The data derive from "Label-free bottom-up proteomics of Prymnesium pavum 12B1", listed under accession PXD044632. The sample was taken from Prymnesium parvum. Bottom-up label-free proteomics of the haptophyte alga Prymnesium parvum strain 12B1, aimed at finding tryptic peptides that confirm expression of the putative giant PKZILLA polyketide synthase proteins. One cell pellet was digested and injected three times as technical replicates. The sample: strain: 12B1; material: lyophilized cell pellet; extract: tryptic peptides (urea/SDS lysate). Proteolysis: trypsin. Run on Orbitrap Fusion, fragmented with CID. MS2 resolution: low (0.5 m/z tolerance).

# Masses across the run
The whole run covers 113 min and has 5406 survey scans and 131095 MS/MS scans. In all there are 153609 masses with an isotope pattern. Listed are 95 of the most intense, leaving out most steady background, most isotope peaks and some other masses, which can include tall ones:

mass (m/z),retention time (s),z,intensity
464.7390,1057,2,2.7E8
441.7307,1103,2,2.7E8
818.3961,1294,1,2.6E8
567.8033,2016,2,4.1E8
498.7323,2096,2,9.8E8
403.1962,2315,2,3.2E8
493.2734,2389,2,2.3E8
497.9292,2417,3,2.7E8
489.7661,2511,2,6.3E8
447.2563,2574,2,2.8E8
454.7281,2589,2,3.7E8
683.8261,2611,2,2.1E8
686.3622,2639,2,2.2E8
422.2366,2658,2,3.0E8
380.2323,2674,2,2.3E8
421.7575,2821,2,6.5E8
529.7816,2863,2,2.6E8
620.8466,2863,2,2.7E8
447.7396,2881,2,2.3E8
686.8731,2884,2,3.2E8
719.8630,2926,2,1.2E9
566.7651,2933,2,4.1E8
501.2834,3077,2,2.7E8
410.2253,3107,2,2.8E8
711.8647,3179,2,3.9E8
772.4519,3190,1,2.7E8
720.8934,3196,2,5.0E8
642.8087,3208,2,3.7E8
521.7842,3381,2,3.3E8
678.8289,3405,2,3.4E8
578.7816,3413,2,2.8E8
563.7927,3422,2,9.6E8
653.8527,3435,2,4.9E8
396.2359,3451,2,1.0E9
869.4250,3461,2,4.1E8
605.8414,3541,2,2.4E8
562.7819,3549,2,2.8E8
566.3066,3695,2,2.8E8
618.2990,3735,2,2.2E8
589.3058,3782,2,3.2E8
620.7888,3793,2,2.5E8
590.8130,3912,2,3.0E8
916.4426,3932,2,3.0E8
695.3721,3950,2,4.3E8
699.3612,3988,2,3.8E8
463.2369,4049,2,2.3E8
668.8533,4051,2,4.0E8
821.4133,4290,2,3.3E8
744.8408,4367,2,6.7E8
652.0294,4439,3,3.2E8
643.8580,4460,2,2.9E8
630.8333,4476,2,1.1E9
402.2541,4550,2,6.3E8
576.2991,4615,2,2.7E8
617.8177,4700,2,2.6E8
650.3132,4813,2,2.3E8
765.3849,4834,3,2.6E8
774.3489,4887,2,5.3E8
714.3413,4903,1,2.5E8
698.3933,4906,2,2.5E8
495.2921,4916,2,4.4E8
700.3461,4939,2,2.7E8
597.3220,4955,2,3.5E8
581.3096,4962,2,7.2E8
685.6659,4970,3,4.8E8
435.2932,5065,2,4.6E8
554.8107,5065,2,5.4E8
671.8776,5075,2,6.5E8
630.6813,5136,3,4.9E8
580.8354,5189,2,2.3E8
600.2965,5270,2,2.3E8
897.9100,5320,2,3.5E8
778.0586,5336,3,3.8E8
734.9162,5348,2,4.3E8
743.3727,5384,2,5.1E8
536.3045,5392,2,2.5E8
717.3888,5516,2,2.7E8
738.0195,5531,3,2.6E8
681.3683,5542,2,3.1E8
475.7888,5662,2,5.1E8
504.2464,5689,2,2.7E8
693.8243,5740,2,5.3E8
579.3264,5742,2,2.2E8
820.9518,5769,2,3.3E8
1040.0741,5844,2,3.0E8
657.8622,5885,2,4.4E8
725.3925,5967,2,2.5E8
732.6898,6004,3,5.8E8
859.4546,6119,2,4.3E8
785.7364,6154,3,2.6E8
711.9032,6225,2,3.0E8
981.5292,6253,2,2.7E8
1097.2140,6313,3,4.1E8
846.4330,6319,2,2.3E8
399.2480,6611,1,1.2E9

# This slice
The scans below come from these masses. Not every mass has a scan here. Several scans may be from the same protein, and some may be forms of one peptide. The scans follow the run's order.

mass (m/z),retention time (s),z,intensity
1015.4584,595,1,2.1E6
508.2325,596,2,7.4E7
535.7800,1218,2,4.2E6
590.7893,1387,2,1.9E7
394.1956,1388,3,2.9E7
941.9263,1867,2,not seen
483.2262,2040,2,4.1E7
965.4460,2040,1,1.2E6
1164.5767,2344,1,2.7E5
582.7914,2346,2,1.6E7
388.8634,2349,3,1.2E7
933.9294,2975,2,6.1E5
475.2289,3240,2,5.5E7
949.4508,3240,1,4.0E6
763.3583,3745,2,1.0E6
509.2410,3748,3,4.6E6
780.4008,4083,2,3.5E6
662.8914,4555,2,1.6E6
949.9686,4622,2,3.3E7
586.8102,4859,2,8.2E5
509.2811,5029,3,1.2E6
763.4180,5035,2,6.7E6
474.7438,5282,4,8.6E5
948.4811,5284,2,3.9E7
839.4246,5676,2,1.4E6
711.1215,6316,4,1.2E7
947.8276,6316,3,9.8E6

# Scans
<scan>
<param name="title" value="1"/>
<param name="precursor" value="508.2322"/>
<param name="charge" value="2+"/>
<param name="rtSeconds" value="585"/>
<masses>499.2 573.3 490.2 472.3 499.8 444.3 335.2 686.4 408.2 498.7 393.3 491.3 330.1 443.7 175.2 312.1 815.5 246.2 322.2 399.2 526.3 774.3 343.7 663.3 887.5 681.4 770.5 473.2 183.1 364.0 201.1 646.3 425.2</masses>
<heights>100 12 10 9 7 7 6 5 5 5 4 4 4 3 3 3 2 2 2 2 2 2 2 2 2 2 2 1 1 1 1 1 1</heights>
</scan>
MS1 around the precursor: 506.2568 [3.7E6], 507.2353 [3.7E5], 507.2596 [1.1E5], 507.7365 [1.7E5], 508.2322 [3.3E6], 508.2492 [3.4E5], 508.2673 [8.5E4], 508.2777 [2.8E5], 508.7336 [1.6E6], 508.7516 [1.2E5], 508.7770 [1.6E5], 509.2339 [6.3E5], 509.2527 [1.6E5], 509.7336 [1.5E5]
Explained peaks:
175.2  y1 +R
335.2  y2 +C(cam)
472.3  y3 +H
573.3  y4 +T
686.4  y5 +L
815.5  y6 +E
408.2  y6++
443.7  y7++ +A
201.1  b2 +EA
330.1  b3 +E
681.4  b6 +LTH
312.1  b3-H2O
425.2  b4-H2O
663.3  b6-H2O
499.2  prec-H2O++
473.2  y3 iso1
Peptide matches:
#1 EAELTHC(cam)R - 99%
Protein: Uncharacterized protein (AB1Y20_004864, A0AB34IYP7)

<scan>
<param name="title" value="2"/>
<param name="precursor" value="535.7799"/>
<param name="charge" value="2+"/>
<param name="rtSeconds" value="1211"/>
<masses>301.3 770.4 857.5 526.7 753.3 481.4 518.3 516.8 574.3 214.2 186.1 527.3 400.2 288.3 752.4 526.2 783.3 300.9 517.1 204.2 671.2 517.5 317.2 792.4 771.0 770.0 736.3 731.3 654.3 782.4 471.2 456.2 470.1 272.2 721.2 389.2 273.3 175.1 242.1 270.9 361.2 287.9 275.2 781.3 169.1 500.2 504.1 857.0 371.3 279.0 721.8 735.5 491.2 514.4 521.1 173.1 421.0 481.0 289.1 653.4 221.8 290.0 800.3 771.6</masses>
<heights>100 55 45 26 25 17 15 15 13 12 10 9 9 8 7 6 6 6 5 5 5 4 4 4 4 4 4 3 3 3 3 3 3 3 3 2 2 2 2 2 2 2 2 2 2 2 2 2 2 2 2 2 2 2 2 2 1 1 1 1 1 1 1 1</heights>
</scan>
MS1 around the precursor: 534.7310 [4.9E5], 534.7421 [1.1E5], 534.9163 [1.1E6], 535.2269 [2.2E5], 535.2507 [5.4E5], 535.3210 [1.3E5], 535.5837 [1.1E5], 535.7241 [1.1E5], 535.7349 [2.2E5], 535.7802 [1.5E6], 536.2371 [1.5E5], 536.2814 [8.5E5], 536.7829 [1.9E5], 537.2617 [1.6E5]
Explained peaks:
204.2  y2 +GK
301.3  y3 +P
400.2  y4 +V
471.2  y5 +A
857.5  y10
214.2  b2 +NV
671.2  b8
770.4  b9 +V
782.4  y9-H2O
654.3  b8-NH3
752.4  b9-H2O
753.3  b9-NH3
186.1  a2 or y2-H2O
526.7  prec-H2O++
Peptide matches:
#1 NVGGSNAAVPGK - 99%
Protein: PDZ domain-containing protein (AB1Y20_011734, A0AB34IK91)

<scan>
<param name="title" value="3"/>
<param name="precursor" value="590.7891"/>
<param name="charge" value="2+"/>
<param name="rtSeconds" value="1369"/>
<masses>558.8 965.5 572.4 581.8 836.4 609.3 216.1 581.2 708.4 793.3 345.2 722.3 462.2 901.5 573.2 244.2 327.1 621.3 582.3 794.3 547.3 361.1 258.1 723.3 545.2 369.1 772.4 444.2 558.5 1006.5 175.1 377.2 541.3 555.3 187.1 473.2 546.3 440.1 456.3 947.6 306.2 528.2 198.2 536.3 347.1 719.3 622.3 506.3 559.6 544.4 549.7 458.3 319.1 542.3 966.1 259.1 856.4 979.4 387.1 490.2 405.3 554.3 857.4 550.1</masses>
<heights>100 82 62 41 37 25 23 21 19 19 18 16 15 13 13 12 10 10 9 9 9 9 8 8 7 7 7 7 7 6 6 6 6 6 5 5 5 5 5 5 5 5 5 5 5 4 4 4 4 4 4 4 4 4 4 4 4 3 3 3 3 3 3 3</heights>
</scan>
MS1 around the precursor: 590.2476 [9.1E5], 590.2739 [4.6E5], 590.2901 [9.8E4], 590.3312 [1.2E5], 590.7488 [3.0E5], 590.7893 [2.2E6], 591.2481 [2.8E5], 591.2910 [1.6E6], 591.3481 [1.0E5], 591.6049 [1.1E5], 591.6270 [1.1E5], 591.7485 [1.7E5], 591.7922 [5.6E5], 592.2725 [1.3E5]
Explained peaks:
175.1  y1 +R
361.1  y2 +W
462.2  y3 +T
609.3  y4 +M(ox)
708.4  y5 +V
836.4  y6 +Q
965.5  y7 +E
547.3  y8++ +K
216.1  b2 +SK
345.2  b3 +E
473.2  b4 +Q
572.4  b5 +V
719.3  b6 +M(ox)
1006.5  b8 +TW
444.2  y3-H2O
947.6  y7-H2O
198.2  b2-H2O
327.1  b3-H2O
456.3  b4-NH3
554.3  b5-H2O
555.3  b5-NH3
581.8  prec-H2O++
573.2  b5 iso1
Peptide matches:
#1 SKEQVM(ox)TWR - 99%
Protein: Uncharacterized protein (AB1Y20_004864, A0AB34IYP7)

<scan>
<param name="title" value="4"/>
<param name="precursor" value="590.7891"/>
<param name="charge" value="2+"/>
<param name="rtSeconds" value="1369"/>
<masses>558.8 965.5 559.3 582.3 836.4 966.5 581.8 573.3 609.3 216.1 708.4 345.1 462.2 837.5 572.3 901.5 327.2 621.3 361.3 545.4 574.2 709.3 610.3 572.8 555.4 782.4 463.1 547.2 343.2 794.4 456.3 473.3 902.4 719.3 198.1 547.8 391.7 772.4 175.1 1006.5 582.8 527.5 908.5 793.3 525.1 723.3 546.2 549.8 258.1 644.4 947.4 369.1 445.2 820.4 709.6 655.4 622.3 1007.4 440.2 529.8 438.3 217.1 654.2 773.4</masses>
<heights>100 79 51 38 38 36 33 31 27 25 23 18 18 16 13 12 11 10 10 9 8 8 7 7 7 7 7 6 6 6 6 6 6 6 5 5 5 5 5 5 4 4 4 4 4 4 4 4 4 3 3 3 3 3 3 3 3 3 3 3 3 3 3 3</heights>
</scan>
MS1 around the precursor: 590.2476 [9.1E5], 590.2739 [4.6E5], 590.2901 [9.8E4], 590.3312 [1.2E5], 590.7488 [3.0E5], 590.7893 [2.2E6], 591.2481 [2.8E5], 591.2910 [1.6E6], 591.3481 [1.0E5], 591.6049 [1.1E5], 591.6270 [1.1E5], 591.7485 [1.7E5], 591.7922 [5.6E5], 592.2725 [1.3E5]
The same precursor as scan 3 and at about the same time. Shared peaks include scan 3's b8, y1, y2, y3, y4, y5, y6 and y7.
Explained peaks:
175.1  y1 +R
361.3  y2 +W
462.2  y3 +T
609.3  y4 +M(ox)
708.4  y5 +V
836.4  y6 +Q
965.5  y7 +E
216.1  b2 +SK
345.1  b3 +E
473.3  b4 +Q
572.3  b5 +V
719.3  b6 +M(ox)
820.4  b7 +T
1006.5  b8 +W
343.2  y2-H2O
947.4  y7-H2O
198.1  b2-H2O
327.2  b3-H2O
456.3  b4-NH3
555.4  b5-NH3
582.3  prec-H2O++
463.1  y3 iso1
610.3  y4 iso1
709.3  y5 iso1
837.5  y6 iso1
966.5  y7 iso1
1007.4  b8 iso1
Peptide matches:
#1 SKEQVM(ox)TWR - 99%
Protein: Uncharacterized protein (AB1Y20_004864, A0AB34IYP7)

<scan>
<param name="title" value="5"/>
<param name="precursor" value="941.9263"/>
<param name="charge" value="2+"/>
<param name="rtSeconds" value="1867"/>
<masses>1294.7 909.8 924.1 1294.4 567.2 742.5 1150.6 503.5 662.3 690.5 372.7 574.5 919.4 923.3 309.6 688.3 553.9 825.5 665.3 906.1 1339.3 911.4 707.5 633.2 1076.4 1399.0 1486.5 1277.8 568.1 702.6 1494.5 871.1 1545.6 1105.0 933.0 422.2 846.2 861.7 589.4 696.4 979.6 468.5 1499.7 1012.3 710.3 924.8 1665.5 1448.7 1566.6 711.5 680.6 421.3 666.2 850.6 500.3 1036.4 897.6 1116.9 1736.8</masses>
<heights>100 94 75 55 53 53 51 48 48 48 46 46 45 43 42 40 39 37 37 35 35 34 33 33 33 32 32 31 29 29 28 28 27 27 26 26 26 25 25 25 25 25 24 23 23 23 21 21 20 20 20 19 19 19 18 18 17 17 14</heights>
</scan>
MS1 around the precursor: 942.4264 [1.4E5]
Explained peaks:
503.5  y5
574.5  y6 +A
688.3  y7 +N
979.6  y10 +SM(ox)G
1036.4  y11 +G
1150.6  y13 +GG
1294.7  y15 +GS
1566.6  y18 +SGQ
589.4  b7
1736.8  b21
933.0  prec-H2O++
Peptide matches:
#1 GASTSGQGSGGGSM(ox)GNALSGVK - 90%
Protein: Peptide-methionine (R)-S-oxide reductase (AB1Y20_018861, A0AB34JTB8)

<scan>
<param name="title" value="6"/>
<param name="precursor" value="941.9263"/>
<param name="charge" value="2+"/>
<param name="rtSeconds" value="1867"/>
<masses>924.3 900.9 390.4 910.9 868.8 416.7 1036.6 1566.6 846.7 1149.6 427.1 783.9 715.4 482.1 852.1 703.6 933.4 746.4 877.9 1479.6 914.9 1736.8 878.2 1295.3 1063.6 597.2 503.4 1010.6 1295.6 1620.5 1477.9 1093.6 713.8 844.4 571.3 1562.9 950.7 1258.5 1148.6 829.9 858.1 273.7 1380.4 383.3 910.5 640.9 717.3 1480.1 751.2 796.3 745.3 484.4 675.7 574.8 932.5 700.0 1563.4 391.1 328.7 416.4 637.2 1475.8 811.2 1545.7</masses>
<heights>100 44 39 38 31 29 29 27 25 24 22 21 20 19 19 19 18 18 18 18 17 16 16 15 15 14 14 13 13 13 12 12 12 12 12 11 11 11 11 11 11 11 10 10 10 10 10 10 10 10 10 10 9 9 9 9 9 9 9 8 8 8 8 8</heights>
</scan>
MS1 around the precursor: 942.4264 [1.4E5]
The same precursor as scan 5 and at about the same time. Recurring here: scan 5's b21, y5, y11 and y18.
Explained peaks:
390.4  y4
503.4  y5 +L
745.3  y8 +GNA
1036.6  y11 +GSM(ox)
1093.6  y12 +G
1479.6  y17
1566.6  y18 +S
783.9  y18++
877.9  y20++ +ST
1380.4  b17
1736.8  b21
571.3  b7-H2O
715.4  b9-H2O
1475.8  b18-H2O
Peptide matches:
#1 GASTSGQGSGGGSM(ox)GNALSGVK - 90%
Protein: Peptide-methionine (R)-S-oxide reductase (AB1Y20_018861, A0AB34JTB8)

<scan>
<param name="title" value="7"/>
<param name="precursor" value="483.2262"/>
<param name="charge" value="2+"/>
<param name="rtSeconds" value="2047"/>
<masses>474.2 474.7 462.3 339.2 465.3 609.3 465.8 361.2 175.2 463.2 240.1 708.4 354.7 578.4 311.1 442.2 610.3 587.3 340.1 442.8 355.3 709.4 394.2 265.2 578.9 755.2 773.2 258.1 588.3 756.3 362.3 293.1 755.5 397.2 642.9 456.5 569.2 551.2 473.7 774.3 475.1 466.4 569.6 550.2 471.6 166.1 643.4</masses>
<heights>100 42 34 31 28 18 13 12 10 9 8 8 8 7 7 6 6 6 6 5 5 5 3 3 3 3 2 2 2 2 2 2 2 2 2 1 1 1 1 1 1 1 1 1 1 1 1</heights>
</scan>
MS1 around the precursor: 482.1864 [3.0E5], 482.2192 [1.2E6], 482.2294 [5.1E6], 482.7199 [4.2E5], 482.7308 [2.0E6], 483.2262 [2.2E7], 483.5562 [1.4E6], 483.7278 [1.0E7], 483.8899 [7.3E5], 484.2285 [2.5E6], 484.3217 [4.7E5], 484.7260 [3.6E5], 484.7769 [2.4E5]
Compared with scan 3, the neutral mass is about 215.13 Da lighter. Recurring here: that scan's y1, y2, y3, y4 and y5. Moved by the same mass: scan 3's b4 to 258.1 (b2 here).
Explained peaks:
175.2  y1 +R
361.2  y2 +W
462.3  y3 +T
609.3  y4 +M(ox)
708.4  y5 +V
354.7  y5++
258.1  b2 +EQ
240.1  b2-H2O
339.2  b3-H2O
587.3  b5-H2O
474.2  prec-H2O++
362.3  y2 iso1
463.2  y3 iso1
610.3  y4 iso1
709.4  y5 iso1
Peptide matches:
#1 EQVM(ox)TWR - 99%
Protein: Uncharacterized protein (AB1Y20_004864, A0AB34IYP7)

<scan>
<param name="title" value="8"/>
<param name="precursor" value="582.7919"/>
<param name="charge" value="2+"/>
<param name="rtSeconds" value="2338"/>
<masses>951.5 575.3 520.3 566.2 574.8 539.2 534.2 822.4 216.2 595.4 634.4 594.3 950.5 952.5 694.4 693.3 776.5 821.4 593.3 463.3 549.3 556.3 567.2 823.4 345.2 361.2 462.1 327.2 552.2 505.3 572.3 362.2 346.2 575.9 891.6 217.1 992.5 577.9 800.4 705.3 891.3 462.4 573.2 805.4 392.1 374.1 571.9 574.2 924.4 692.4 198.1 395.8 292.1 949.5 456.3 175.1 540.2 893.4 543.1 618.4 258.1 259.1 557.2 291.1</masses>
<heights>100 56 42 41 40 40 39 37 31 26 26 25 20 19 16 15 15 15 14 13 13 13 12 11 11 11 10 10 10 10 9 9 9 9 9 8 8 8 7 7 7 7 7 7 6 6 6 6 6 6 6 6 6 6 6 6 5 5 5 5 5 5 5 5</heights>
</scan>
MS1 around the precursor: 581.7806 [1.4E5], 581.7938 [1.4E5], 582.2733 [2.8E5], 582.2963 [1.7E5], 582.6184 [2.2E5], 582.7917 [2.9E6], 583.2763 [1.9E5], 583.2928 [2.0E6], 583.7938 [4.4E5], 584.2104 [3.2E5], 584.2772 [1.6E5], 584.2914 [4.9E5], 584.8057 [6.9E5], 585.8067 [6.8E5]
Relative to scan 3, the neutral mass is about 15.99 Da lighter. Recurring here: that scan's b2, b3, b5, y1, y2 and y3. Shifted by that mass, divided by the ion's charge: scan 3's y4 to 593.3, y5 to 692.4, y7 to 949.5, y8++ to 539.2.
Explained peaks:
175.1  y1 +R
361.2  y2 +W
462.1  y3 +T
593.3  y4 +M
692.4  y5 +V
949.5  y7 +EQ
539.2  y8++ +K
216.2  b2 +SK
345.2  b3 +E
572.3  b5 +QV
198.1  b2-H2O
327.2  b3-H2O
456.3  b4-NH3
776.5  a7
Peptide matches:
#1 SKEQVMTWR - 99%
Protein: Uncharacterized protein (AB1Y20_004864, A0AB34IYP7)

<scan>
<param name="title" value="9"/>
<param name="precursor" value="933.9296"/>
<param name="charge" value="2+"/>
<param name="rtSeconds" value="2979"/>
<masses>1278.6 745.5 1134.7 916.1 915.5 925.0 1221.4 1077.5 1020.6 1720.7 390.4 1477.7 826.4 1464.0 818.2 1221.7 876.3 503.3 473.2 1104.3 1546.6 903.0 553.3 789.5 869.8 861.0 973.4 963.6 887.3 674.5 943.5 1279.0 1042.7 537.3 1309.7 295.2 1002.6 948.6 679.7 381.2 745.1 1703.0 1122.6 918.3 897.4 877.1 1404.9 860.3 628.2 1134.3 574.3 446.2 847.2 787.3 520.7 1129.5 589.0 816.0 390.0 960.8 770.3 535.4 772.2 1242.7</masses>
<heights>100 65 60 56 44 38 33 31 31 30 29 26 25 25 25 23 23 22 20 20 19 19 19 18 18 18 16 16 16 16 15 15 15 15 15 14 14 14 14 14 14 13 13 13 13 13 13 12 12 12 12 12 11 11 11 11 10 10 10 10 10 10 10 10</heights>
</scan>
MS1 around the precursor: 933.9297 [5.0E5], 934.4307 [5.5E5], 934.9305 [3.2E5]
Against scan 5, the neutral mass is about 15.99 Da lighter. Recurring here: that scan's y5 and y6. Moved by the same mass: that scan's b21 to 1720.7, y10 to 963.6, y11 to 1020.6, y13 to 1134.7, y15 to 1278.6.
Explained peaks:
390.4  y4
503.3  y5 +L
574.3  y6 +A
745.5  y8 +GN
876.3  y9 +M
963.6  y10 +S
1020.6  y11 +G
1077.5  y12 +G
1134.7  y13 +G
1221.4  y14 +S
1278.6  y15 +G
826.4  y19++
847.2  b11
1122.6  b14 +GSM
1477.7  b18
1720.7  b21 +SGV
1002.6  y11-H2O
628.2  b8-H2O
772.2  b10-H2O
887.3  b12-NH3
973.4  b13-H2O
925.0  prec-H2O++
Peptide matches:
#1 GASTSGQGSGGGSMGNALSGVK - 99%
Protein: Peptide-methionine (R)-S-oxide reductase (AB1Y20_018861, A0AB34JTB8)

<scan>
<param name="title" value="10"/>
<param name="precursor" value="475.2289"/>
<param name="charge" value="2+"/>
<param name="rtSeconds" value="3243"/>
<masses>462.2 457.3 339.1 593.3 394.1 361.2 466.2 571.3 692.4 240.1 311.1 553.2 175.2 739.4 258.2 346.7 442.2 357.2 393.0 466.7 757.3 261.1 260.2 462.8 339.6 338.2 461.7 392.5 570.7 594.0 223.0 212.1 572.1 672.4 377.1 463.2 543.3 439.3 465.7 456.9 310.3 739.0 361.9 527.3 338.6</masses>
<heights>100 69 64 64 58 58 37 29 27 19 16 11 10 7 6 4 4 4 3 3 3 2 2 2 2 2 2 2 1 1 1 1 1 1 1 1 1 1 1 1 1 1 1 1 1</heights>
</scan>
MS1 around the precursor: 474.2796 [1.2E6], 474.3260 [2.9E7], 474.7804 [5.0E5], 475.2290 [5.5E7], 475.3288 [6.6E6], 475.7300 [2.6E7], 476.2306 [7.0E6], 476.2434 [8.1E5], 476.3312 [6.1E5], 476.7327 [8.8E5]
Compared with scan 7, this peptide measures about 15.99 Da lighter. Recurring here: scan 7's b2, y1, y2 and y3. Shifted by that mass, divided by the ion's charge: that scan's y4 to 593.3, y5 to 692.4, y5++ to 346.7.
Explained peaks:
175.2  y1 +R
361.2  y2 +W
462.2  y3 +T
593.3  y4 +M
692.4  y5 +V
346.7  y5++
258.2  b2 +EQ
357.2  b3 +V
240.1  b2-H2O
339.1  b3-H2O
571.3  b5-H2O
757.3  b6-H2O
466.2  prec-H2O++
572.1  b5-H2O iso1
Peptide matches:
#1 EQVMTWR - 98%
Protein: Uncharacterized protein (AB1Y20_004864, A0AB34IYP7)

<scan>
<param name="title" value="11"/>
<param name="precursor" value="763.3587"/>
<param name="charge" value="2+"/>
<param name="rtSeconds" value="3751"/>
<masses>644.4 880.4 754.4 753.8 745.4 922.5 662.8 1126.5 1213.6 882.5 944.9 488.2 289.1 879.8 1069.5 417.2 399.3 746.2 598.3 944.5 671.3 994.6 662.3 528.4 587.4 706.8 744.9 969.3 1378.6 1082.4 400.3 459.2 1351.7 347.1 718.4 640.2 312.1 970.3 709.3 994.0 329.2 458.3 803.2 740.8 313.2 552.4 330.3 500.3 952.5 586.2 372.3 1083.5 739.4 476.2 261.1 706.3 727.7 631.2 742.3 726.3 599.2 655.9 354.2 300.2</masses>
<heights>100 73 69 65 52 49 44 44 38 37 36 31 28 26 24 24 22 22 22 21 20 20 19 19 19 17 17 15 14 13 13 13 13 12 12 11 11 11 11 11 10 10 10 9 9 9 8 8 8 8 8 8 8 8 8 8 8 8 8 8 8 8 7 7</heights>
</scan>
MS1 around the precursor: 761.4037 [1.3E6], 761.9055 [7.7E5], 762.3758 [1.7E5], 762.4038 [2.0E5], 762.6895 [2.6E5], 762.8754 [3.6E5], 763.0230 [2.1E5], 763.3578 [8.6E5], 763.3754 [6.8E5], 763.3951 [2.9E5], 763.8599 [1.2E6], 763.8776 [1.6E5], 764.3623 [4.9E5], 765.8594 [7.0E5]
Explained peaks:
312.1  y2 +HR
459.2  y3 +F
587.4  y5 +GA
644.4  y6 +G
922.5  y8 +YD
1069.5  y9 +F
1126.5  y10 +G
1213.6  y11 +S
671.3  y12++ +Q
706.8  y13++ +A
313.2  b3 +LAQ
400.3  b4 +S
882.5  b8
1351.7  b13
742.3  y7-NH3
586.2  b6-H2O
372.3  a4
739.4  a7
754.4  prec-H2O++
Peptide matches:
#1 LAQSGFYDGGAFHR - 99%
Protein: Peptidyl-prolyl cis-trans isomerase (AB1Y20_010174, A0AB34K772)

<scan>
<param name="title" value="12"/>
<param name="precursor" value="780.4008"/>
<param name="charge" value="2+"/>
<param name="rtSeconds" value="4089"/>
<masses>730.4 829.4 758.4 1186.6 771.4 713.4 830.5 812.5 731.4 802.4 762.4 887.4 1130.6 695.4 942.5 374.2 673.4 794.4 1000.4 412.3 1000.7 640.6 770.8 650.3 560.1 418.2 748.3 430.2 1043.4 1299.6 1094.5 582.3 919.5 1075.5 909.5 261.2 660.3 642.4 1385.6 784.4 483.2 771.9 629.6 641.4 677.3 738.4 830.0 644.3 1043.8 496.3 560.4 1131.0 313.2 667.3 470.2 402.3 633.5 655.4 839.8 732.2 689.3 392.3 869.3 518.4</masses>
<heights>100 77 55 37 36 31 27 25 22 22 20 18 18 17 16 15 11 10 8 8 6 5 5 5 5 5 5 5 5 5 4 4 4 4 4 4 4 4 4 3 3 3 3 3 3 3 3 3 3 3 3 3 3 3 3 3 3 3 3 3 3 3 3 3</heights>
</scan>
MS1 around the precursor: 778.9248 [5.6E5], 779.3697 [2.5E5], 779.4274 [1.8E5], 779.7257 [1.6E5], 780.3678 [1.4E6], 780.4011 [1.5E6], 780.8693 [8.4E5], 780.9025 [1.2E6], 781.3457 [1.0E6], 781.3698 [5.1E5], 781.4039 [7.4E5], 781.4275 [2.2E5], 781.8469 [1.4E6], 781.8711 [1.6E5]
Explained peaks:
518.4  y5
633.5  y6 +D
730.4  y7 +P
829.4  y8 +V
942.5  y9 +I
1130.6  y11 +ST
430.2  b5
830.5  b9
1385.6  b15
313.2  b4-H2O
412.3  b5-H2O
812.5  b9-H2O
909.5  b10-H2O
402.3  a5
802.4  a9
713.4  b8-H2O or y7-NH3
771.4  prec-H2O++
Peptide matches:
#1 SGVSVSTIVPDSNAAR - 99%
Protein: PDZ domain-containing protein (AB1Y20_011734, A0AB34IK91)

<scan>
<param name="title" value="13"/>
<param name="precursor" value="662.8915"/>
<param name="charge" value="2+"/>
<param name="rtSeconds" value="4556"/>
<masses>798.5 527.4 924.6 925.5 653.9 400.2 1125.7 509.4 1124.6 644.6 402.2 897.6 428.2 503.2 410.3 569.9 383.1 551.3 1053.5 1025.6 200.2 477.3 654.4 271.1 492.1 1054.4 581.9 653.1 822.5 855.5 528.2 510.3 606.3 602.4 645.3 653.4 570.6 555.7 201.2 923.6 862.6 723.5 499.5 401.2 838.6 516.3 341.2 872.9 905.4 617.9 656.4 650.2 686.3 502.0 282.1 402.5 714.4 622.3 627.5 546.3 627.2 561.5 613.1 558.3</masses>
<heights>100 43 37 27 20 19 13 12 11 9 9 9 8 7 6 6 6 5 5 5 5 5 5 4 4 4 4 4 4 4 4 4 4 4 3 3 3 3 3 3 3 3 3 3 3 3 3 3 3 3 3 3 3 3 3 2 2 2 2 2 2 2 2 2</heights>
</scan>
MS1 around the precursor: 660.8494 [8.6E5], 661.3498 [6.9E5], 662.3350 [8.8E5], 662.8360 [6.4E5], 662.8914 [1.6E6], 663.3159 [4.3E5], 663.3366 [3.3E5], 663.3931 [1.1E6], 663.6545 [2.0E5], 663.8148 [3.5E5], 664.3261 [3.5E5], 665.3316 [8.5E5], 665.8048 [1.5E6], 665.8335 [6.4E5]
Explained peaks:
402.2  y4
503.2  y5 +T
602.4  y6 +V
798.5  y8 +PV
897.6  y9 +V
1025.6  y10 +Q
569.9  y11++ +I
428.2  b4
527.4  b5 +V
723.5  b7 +PV
822.5  b8 +V
923.6  b9 +T
410.3  b4-H2O
509.4  b5-H2O
606.3  b6-H2O
400.2  a4 or y8++
653.9  prec-H2O++
528.2  b5 iso1
Peptide matches:
#1 VSIQVPVVTPASK - 99%
Protein: Mechanosensitive ion channel protein (AB1Y20_013528, A0AB34IHJ9)

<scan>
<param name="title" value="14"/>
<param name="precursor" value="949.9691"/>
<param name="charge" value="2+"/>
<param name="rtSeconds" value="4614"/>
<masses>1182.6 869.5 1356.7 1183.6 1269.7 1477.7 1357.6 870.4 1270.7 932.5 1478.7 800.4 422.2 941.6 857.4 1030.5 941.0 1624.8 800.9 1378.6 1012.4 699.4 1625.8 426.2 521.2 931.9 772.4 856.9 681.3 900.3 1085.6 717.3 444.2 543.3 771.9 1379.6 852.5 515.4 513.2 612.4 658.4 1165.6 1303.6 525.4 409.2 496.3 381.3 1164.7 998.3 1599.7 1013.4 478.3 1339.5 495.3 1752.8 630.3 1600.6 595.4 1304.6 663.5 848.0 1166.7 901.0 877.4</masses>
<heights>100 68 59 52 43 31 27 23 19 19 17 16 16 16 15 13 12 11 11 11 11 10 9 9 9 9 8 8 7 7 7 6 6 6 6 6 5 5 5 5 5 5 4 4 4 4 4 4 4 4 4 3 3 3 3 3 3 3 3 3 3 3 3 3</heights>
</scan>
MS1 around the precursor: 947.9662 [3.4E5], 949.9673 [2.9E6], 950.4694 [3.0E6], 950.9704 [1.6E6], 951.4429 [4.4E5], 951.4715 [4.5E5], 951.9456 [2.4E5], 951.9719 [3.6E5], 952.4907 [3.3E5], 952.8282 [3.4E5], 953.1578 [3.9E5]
Explained peaks:
422.2  y3 +FQK
521.2  y4 +V
658.4  y5 +H
772.4  y6 +N
869.5  y7 +P
1085.6  y9 +SE
1182.6  y10 +P
1269.7  y11 +S
1356.7  y12 +S
771.9  y13++ +W
1599.7  y14 +G
800.4  y14++
857.4  y15++ +L
543.3  b5
630.3  b6 +S
717.3  b7 +S
1030.5  b10 +PSE
1378.6  b13 +PNH
1477.7  b14 +V
1624.8  b15 +F
1752.8  b16 +Q
852.5  y7-NH3
1164.7  y10-H2O
1165.6  y10-NH3
1339.5  y12-NH3
848.0  y15-H2O++
525.4  b5-H2O
612.4  b6-H2O
699.4  b7-H2O
1012.4  b10-H2O
515.4  a5
941.0  prec-H2O++
870.4  y7 iso1
1013.4  b10-H2O iso1
1166.7  y10-NH3 iso1
1183.6  y10 iso1
1270.7  y11 iso1
1357.6  y12 iso1
1379.6  b13 iso1
1478.7  b14 iso1
1600.6  y14 iso1
1625.8  b15 iso1
Peptide matches:
#1 VSLGWSSPSEPNHVFQK - 99%
Protein: Uncharacterized protein (AB1Y20_004864, A0AB34IYP7)

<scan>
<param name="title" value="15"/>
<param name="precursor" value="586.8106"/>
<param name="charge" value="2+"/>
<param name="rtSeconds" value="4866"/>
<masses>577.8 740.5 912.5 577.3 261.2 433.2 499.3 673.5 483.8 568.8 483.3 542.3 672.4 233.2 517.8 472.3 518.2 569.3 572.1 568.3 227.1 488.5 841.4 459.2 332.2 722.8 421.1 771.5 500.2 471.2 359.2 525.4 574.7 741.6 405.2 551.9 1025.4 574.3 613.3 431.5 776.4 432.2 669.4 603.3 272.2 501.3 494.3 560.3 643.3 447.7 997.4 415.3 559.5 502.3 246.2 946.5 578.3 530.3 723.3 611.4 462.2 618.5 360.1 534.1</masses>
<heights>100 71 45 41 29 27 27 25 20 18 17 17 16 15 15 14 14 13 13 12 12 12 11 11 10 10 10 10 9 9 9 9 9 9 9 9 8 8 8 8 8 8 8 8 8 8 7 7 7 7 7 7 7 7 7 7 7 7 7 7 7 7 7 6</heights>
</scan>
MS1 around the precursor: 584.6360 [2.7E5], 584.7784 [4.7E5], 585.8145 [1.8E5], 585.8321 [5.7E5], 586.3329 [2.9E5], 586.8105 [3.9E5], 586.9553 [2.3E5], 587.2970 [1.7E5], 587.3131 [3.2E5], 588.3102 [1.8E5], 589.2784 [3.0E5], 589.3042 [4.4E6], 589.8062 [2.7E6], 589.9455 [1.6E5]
Explained peaks:
272.2  y2 +PR
572.1  y4 +NW
643.3  y5 +A
740.5  y6 +P
841.4  y7 +T
912.5  y8 +A
1025.4  y9 +L
261.2  b2 +FL
332.2  b3 +A
433.2  b4 +T
530.3  b5 +P
723.3  y6-NH3
415.3  b4-H2O
233.2  a2
405.2  a4
577.8  prec-H2O++
741.6  y6 iso1
Peptide matches:
#1 FLATPANWPR - 99%
Protein: Glutaredoxin domain-containing protein (AB1Y20_016421, A0AB34IF90)

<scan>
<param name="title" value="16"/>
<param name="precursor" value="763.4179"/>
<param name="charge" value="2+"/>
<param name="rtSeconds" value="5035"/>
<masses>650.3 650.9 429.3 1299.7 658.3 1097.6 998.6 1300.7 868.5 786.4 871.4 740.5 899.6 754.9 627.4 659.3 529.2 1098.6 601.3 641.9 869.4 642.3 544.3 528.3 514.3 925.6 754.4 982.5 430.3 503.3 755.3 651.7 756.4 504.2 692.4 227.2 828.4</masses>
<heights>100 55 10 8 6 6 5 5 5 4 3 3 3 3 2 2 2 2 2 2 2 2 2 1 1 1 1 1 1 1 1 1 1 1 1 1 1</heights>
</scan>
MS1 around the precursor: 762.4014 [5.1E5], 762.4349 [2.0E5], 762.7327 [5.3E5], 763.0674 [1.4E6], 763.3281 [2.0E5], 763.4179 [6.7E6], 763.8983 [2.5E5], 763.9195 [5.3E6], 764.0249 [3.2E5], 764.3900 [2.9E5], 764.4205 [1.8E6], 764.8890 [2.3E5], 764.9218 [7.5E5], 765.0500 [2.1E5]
Explained peaks:
429.3  y4
544.3  y5 +D
601.3  y6 +G
658.3  y7 +G
786.4  y8 +Q
899.6  y9 +I
998.6  y10 +V
1299.7  y13 +PGF
650.3  y13++
227.2  b2 +II
627.4  b6
740.5  b7 +I
868.5  b8 +Q
925.6  b9 +G
1097.6  b11 +GD
430.3  y4 iso1
659.3  y7 iso1
869.4  b8 iso1
1098.6  b11 iso1
1300.7  y13 iso1
Peptide matches:
#1 IIPGFVIQGGDPNAK - 99%
Protein: Peptidyl-prolyl cis-trans isomerase (AB1Y20_010174, A0AB34K772)

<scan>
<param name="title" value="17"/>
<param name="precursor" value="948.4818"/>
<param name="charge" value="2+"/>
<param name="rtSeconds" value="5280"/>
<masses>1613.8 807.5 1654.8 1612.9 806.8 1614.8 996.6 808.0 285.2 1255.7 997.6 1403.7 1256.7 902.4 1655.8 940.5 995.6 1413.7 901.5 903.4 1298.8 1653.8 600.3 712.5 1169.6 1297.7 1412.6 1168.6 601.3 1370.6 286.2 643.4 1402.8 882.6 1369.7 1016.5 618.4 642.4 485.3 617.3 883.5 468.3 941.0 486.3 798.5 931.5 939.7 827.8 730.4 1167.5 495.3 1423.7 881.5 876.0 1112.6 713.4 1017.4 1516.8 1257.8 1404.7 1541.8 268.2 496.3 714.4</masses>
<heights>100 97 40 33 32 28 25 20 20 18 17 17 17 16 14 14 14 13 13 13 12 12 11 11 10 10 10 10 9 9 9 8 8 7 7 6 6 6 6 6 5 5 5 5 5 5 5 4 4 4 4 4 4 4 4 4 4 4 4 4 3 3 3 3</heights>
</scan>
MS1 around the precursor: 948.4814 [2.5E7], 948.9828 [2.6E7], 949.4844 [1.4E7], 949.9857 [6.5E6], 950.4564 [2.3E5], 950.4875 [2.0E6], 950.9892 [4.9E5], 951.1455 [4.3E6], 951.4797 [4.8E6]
Explained peaks:
485.3  y4
600.3  y5 +D
881.5  y8 +PAI
995.6  y10 +GG
1167.5  y12 +GD
806.8  y16++
285.2  b2 +FH
495.3  b4 +PL
642.4  b5 +F
901.5  b8 +SGD
1112.6  b11 +GGP
468.3  y4-NH3
268.2  b2-NH3
940.5  b9-H2O
939.7  prec-H2O++
Peptide matches:
#1 FHPLFSGDGGPAIDQIPK - 99%
Protein: Uncharacterized protein (AB1Y20_004864, A0AB34IYP7)

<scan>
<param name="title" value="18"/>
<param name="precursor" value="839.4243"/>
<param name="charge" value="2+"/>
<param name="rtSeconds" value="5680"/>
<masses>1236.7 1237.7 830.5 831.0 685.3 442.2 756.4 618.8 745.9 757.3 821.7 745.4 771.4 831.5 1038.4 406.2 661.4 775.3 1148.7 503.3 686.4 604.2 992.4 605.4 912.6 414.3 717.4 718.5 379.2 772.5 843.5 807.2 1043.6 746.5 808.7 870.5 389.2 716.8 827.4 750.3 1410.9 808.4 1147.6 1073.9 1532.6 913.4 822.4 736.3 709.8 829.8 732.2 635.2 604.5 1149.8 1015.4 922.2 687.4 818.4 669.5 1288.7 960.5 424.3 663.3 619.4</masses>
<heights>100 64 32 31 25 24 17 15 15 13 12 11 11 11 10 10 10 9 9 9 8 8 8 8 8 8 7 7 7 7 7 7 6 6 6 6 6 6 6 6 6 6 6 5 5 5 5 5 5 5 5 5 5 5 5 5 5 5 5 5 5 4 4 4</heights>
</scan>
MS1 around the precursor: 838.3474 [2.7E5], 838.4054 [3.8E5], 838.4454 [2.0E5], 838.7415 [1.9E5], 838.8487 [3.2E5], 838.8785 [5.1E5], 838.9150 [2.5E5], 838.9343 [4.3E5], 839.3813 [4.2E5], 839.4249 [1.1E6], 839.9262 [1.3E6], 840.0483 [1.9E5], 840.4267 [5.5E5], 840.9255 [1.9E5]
Explained peaks:
503.3  y5
661.4  y7 +SA
1038.4  y10 +MVF
1236.7  y12 +PT
618.8  y12++
745.4  y15++ +GPV
442.2  b5
771.4  b8 +PTM
870.5  b9 +V
424.3  b5-H2O
414.3  a5
1147.6  a12
830.5  prec-H2O++
772.5  b8 iso1
1237.7  y12 iso1
Peptide matches:
#1 STGPVPTMVFSAGLEGK - 99%
Protein: Sugar phosphate transporter domain-containing protein (AB1Y20_009354, A0AB34K3Y0)

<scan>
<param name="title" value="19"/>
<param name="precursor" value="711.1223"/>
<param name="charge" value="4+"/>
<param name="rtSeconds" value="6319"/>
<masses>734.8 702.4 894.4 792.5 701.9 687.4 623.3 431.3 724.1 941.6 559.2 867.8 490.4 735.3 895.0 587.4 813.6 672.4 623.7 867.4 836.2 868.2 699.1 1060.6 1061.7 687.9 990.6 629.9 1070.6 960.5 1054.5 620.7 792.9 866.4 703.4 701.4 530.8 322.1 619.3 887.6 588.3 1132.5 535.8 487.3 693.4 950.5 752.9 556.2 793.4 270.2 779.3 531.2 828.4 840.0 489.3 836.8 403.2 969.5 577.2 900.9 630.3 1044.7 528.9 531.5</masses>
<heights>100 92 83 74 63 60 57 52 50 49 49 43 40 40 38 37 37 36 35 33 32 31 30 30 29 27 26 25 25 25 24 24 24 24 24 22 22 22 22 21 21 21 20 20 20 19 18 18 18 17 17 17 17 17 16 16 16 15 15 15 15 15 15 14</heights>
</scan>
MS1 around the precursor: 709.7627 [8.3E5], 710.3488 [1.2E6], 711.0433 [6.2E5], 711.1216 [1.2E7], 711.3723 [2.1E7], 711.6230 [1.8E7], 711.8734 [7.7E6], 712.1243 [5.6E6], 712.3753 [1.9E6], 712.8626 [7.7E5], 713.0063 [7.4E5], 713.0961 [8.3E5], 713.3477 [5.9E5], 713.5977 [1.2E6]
Explained peaks:
322.1  y2 +FR
619.3  y5 +PAE
960.5  y8 +PED
734.8  y13++
490.4  y13+++
866.4  y15++ +FD
894.4  y16++ +G
724.1  y20+++
867.8  y24+++
559.2  b5
672.4  b6 +I
687.4  b13++
1070.6  y9-H2O
629.9  b12++ or y11++
792.5  y14++ or b15++
941.6  b9 or b18++
1054.5  b10 or b20++
Peptide matches:
#1 LKPGYIPGDLGFDPLGLKPEDPAEFR - 99%
Protein: Uncharacterized protein (AB1Y20_004864, A0AB34IYP7)

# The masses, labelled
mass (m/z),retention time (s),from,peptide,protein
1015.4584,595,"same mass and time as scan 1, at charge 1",EAELTHC(cam)R,Uncharacterized protein (A0AB34IYP7)
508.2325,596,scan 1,EAELTHC(cam)R,Uncharacterized protein (A0AB34IYP7)
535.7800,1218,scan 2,NVGGSNAAVPGK,PDZ domain-containing protein (A0AB34IK91)
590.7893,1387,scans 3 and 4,SKEQVM(ox)TWR,Uncharacterized protein (A0AB34IYP7)
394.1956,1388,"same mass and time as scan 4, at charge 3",SKEQVM(ox)TWR,Uncharacterized protein (A0AB34IYP7)
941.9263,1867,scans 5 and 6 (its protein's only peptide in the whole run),GASTSGQGSGGGSM(ox)GNALSGVK,Peptide-methionine (R)-S-oxide reductase (A0AB34JTB8) (rests on one peptide)
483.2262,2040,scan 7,EQVM(ox)TWR,Uncharacterized protein (A0AB34IYP7)
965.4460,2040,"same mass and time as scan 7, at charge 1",EQVM(ox)TWR,Uncharacterized protein (A0AB34IYP7)
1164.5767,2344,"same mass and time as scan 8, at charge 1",SKEQVMTWR,Uncharacterized protein (A0AB34IYP7)
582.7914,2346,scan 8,SKEQVMTWR,Uncharacterized protein (A0AB34IYP7)
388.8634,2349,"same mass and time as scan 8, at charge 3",SKEQVMTWR,Uncharacterized protein (A0AB34IYP7)
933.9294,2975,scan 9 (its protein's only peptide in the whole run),GASTSGQGSGGGSMGNALSGVK,Peptide-methionine (R)-S-oxide reductase (A0AB34JTB8) (rests on one peptide)
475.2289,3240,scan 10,EQVMTWR,Uncharacterized protein (A0AB34IYP7)
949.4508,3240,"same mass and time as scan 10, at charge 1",EQVMTWR,Uncharacterized protein (A0AB34IYP7)
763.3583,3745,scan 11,LAQSGFYDGGAFHR,Peptidyl-prolyl cis-trans isomerase (A0AB34K772)
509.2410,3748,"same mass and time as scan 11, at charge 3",LAQSGFYDGGAFHR,Peptidyl-prolyl cis-trans isomerase (A0AB34K772)
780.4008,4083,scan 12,SGVSVSTIVPDSNAAR,PDZ domain-containing protein (A0AB34IK91)
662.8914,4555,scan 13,VSIQVPVVTPASK,Mechanosensitive ion channel protein (A0AB34IHJ9)
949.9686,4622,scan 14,VSLGWSSPSEPNHVFQK,Uncharacterized protein (A0AB34IYP7)
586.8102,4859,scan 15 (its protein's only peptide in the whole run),FLATPANWPR,Glutaredoxin domain-containing protein (A0AB34IF90) (rests on one peptide)
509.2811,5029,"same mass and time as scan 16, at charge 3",IIPGFVIQGGDPNAK,Peptidyl-prolyl cis-trans isomerase (A0AB34K772)
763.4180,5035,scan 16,IIPGFVIQGGDPNAK,Peptidyl-prolyl cis-trans isomerase (A0AB34K772)
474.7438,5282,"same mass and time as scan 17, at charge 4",FHPLFSGDGGPAIDQIPK,Uncharacterized protein (A0AB34IYP7)
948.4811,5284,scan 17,FHPLFSGDGGPAIDQIPK,Uncharacterized protein (A0AB34IYP7)
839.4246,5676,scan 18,STGPVPTMVFSAGLEGK,Sugar phosphate transporter domain-containing protein (A0AB34K3Y0)
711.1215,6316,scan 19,LKPGYIPGDLGFDPLGLKPEDPAEFR,Uncharacterized protein (A0AB34IYP7)
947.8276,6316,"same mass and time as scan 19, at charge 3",LKPGYIPGDLGFDPLGLKPEDPAEFR,Uncharacterized protein (A0AB34IYP7)

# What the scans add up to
- Scans 1, 3, 4, 7, 8, 10, 14, 17 and 19: 6 peptides of Uncharacterized protein (AB1Y20_004864, A0AB34IYP7). These scans cover residues 65-81, 96-113 and 134-176 of its 216 residues.
- Scans 2 and 12: 2 peptides of PDZ domain-containing protein (AB1Y20_011734, A0AB34IK91). These scans cover residues 85-100 and 107-118 of its 185 residues.
- Scans 11 and 16: 2 peptides of Peptidyl-prolyl cis-trans isomerase (AB1Y20_010174, A0AB34K772). These scans cover residues 92-120 of its 231 residues.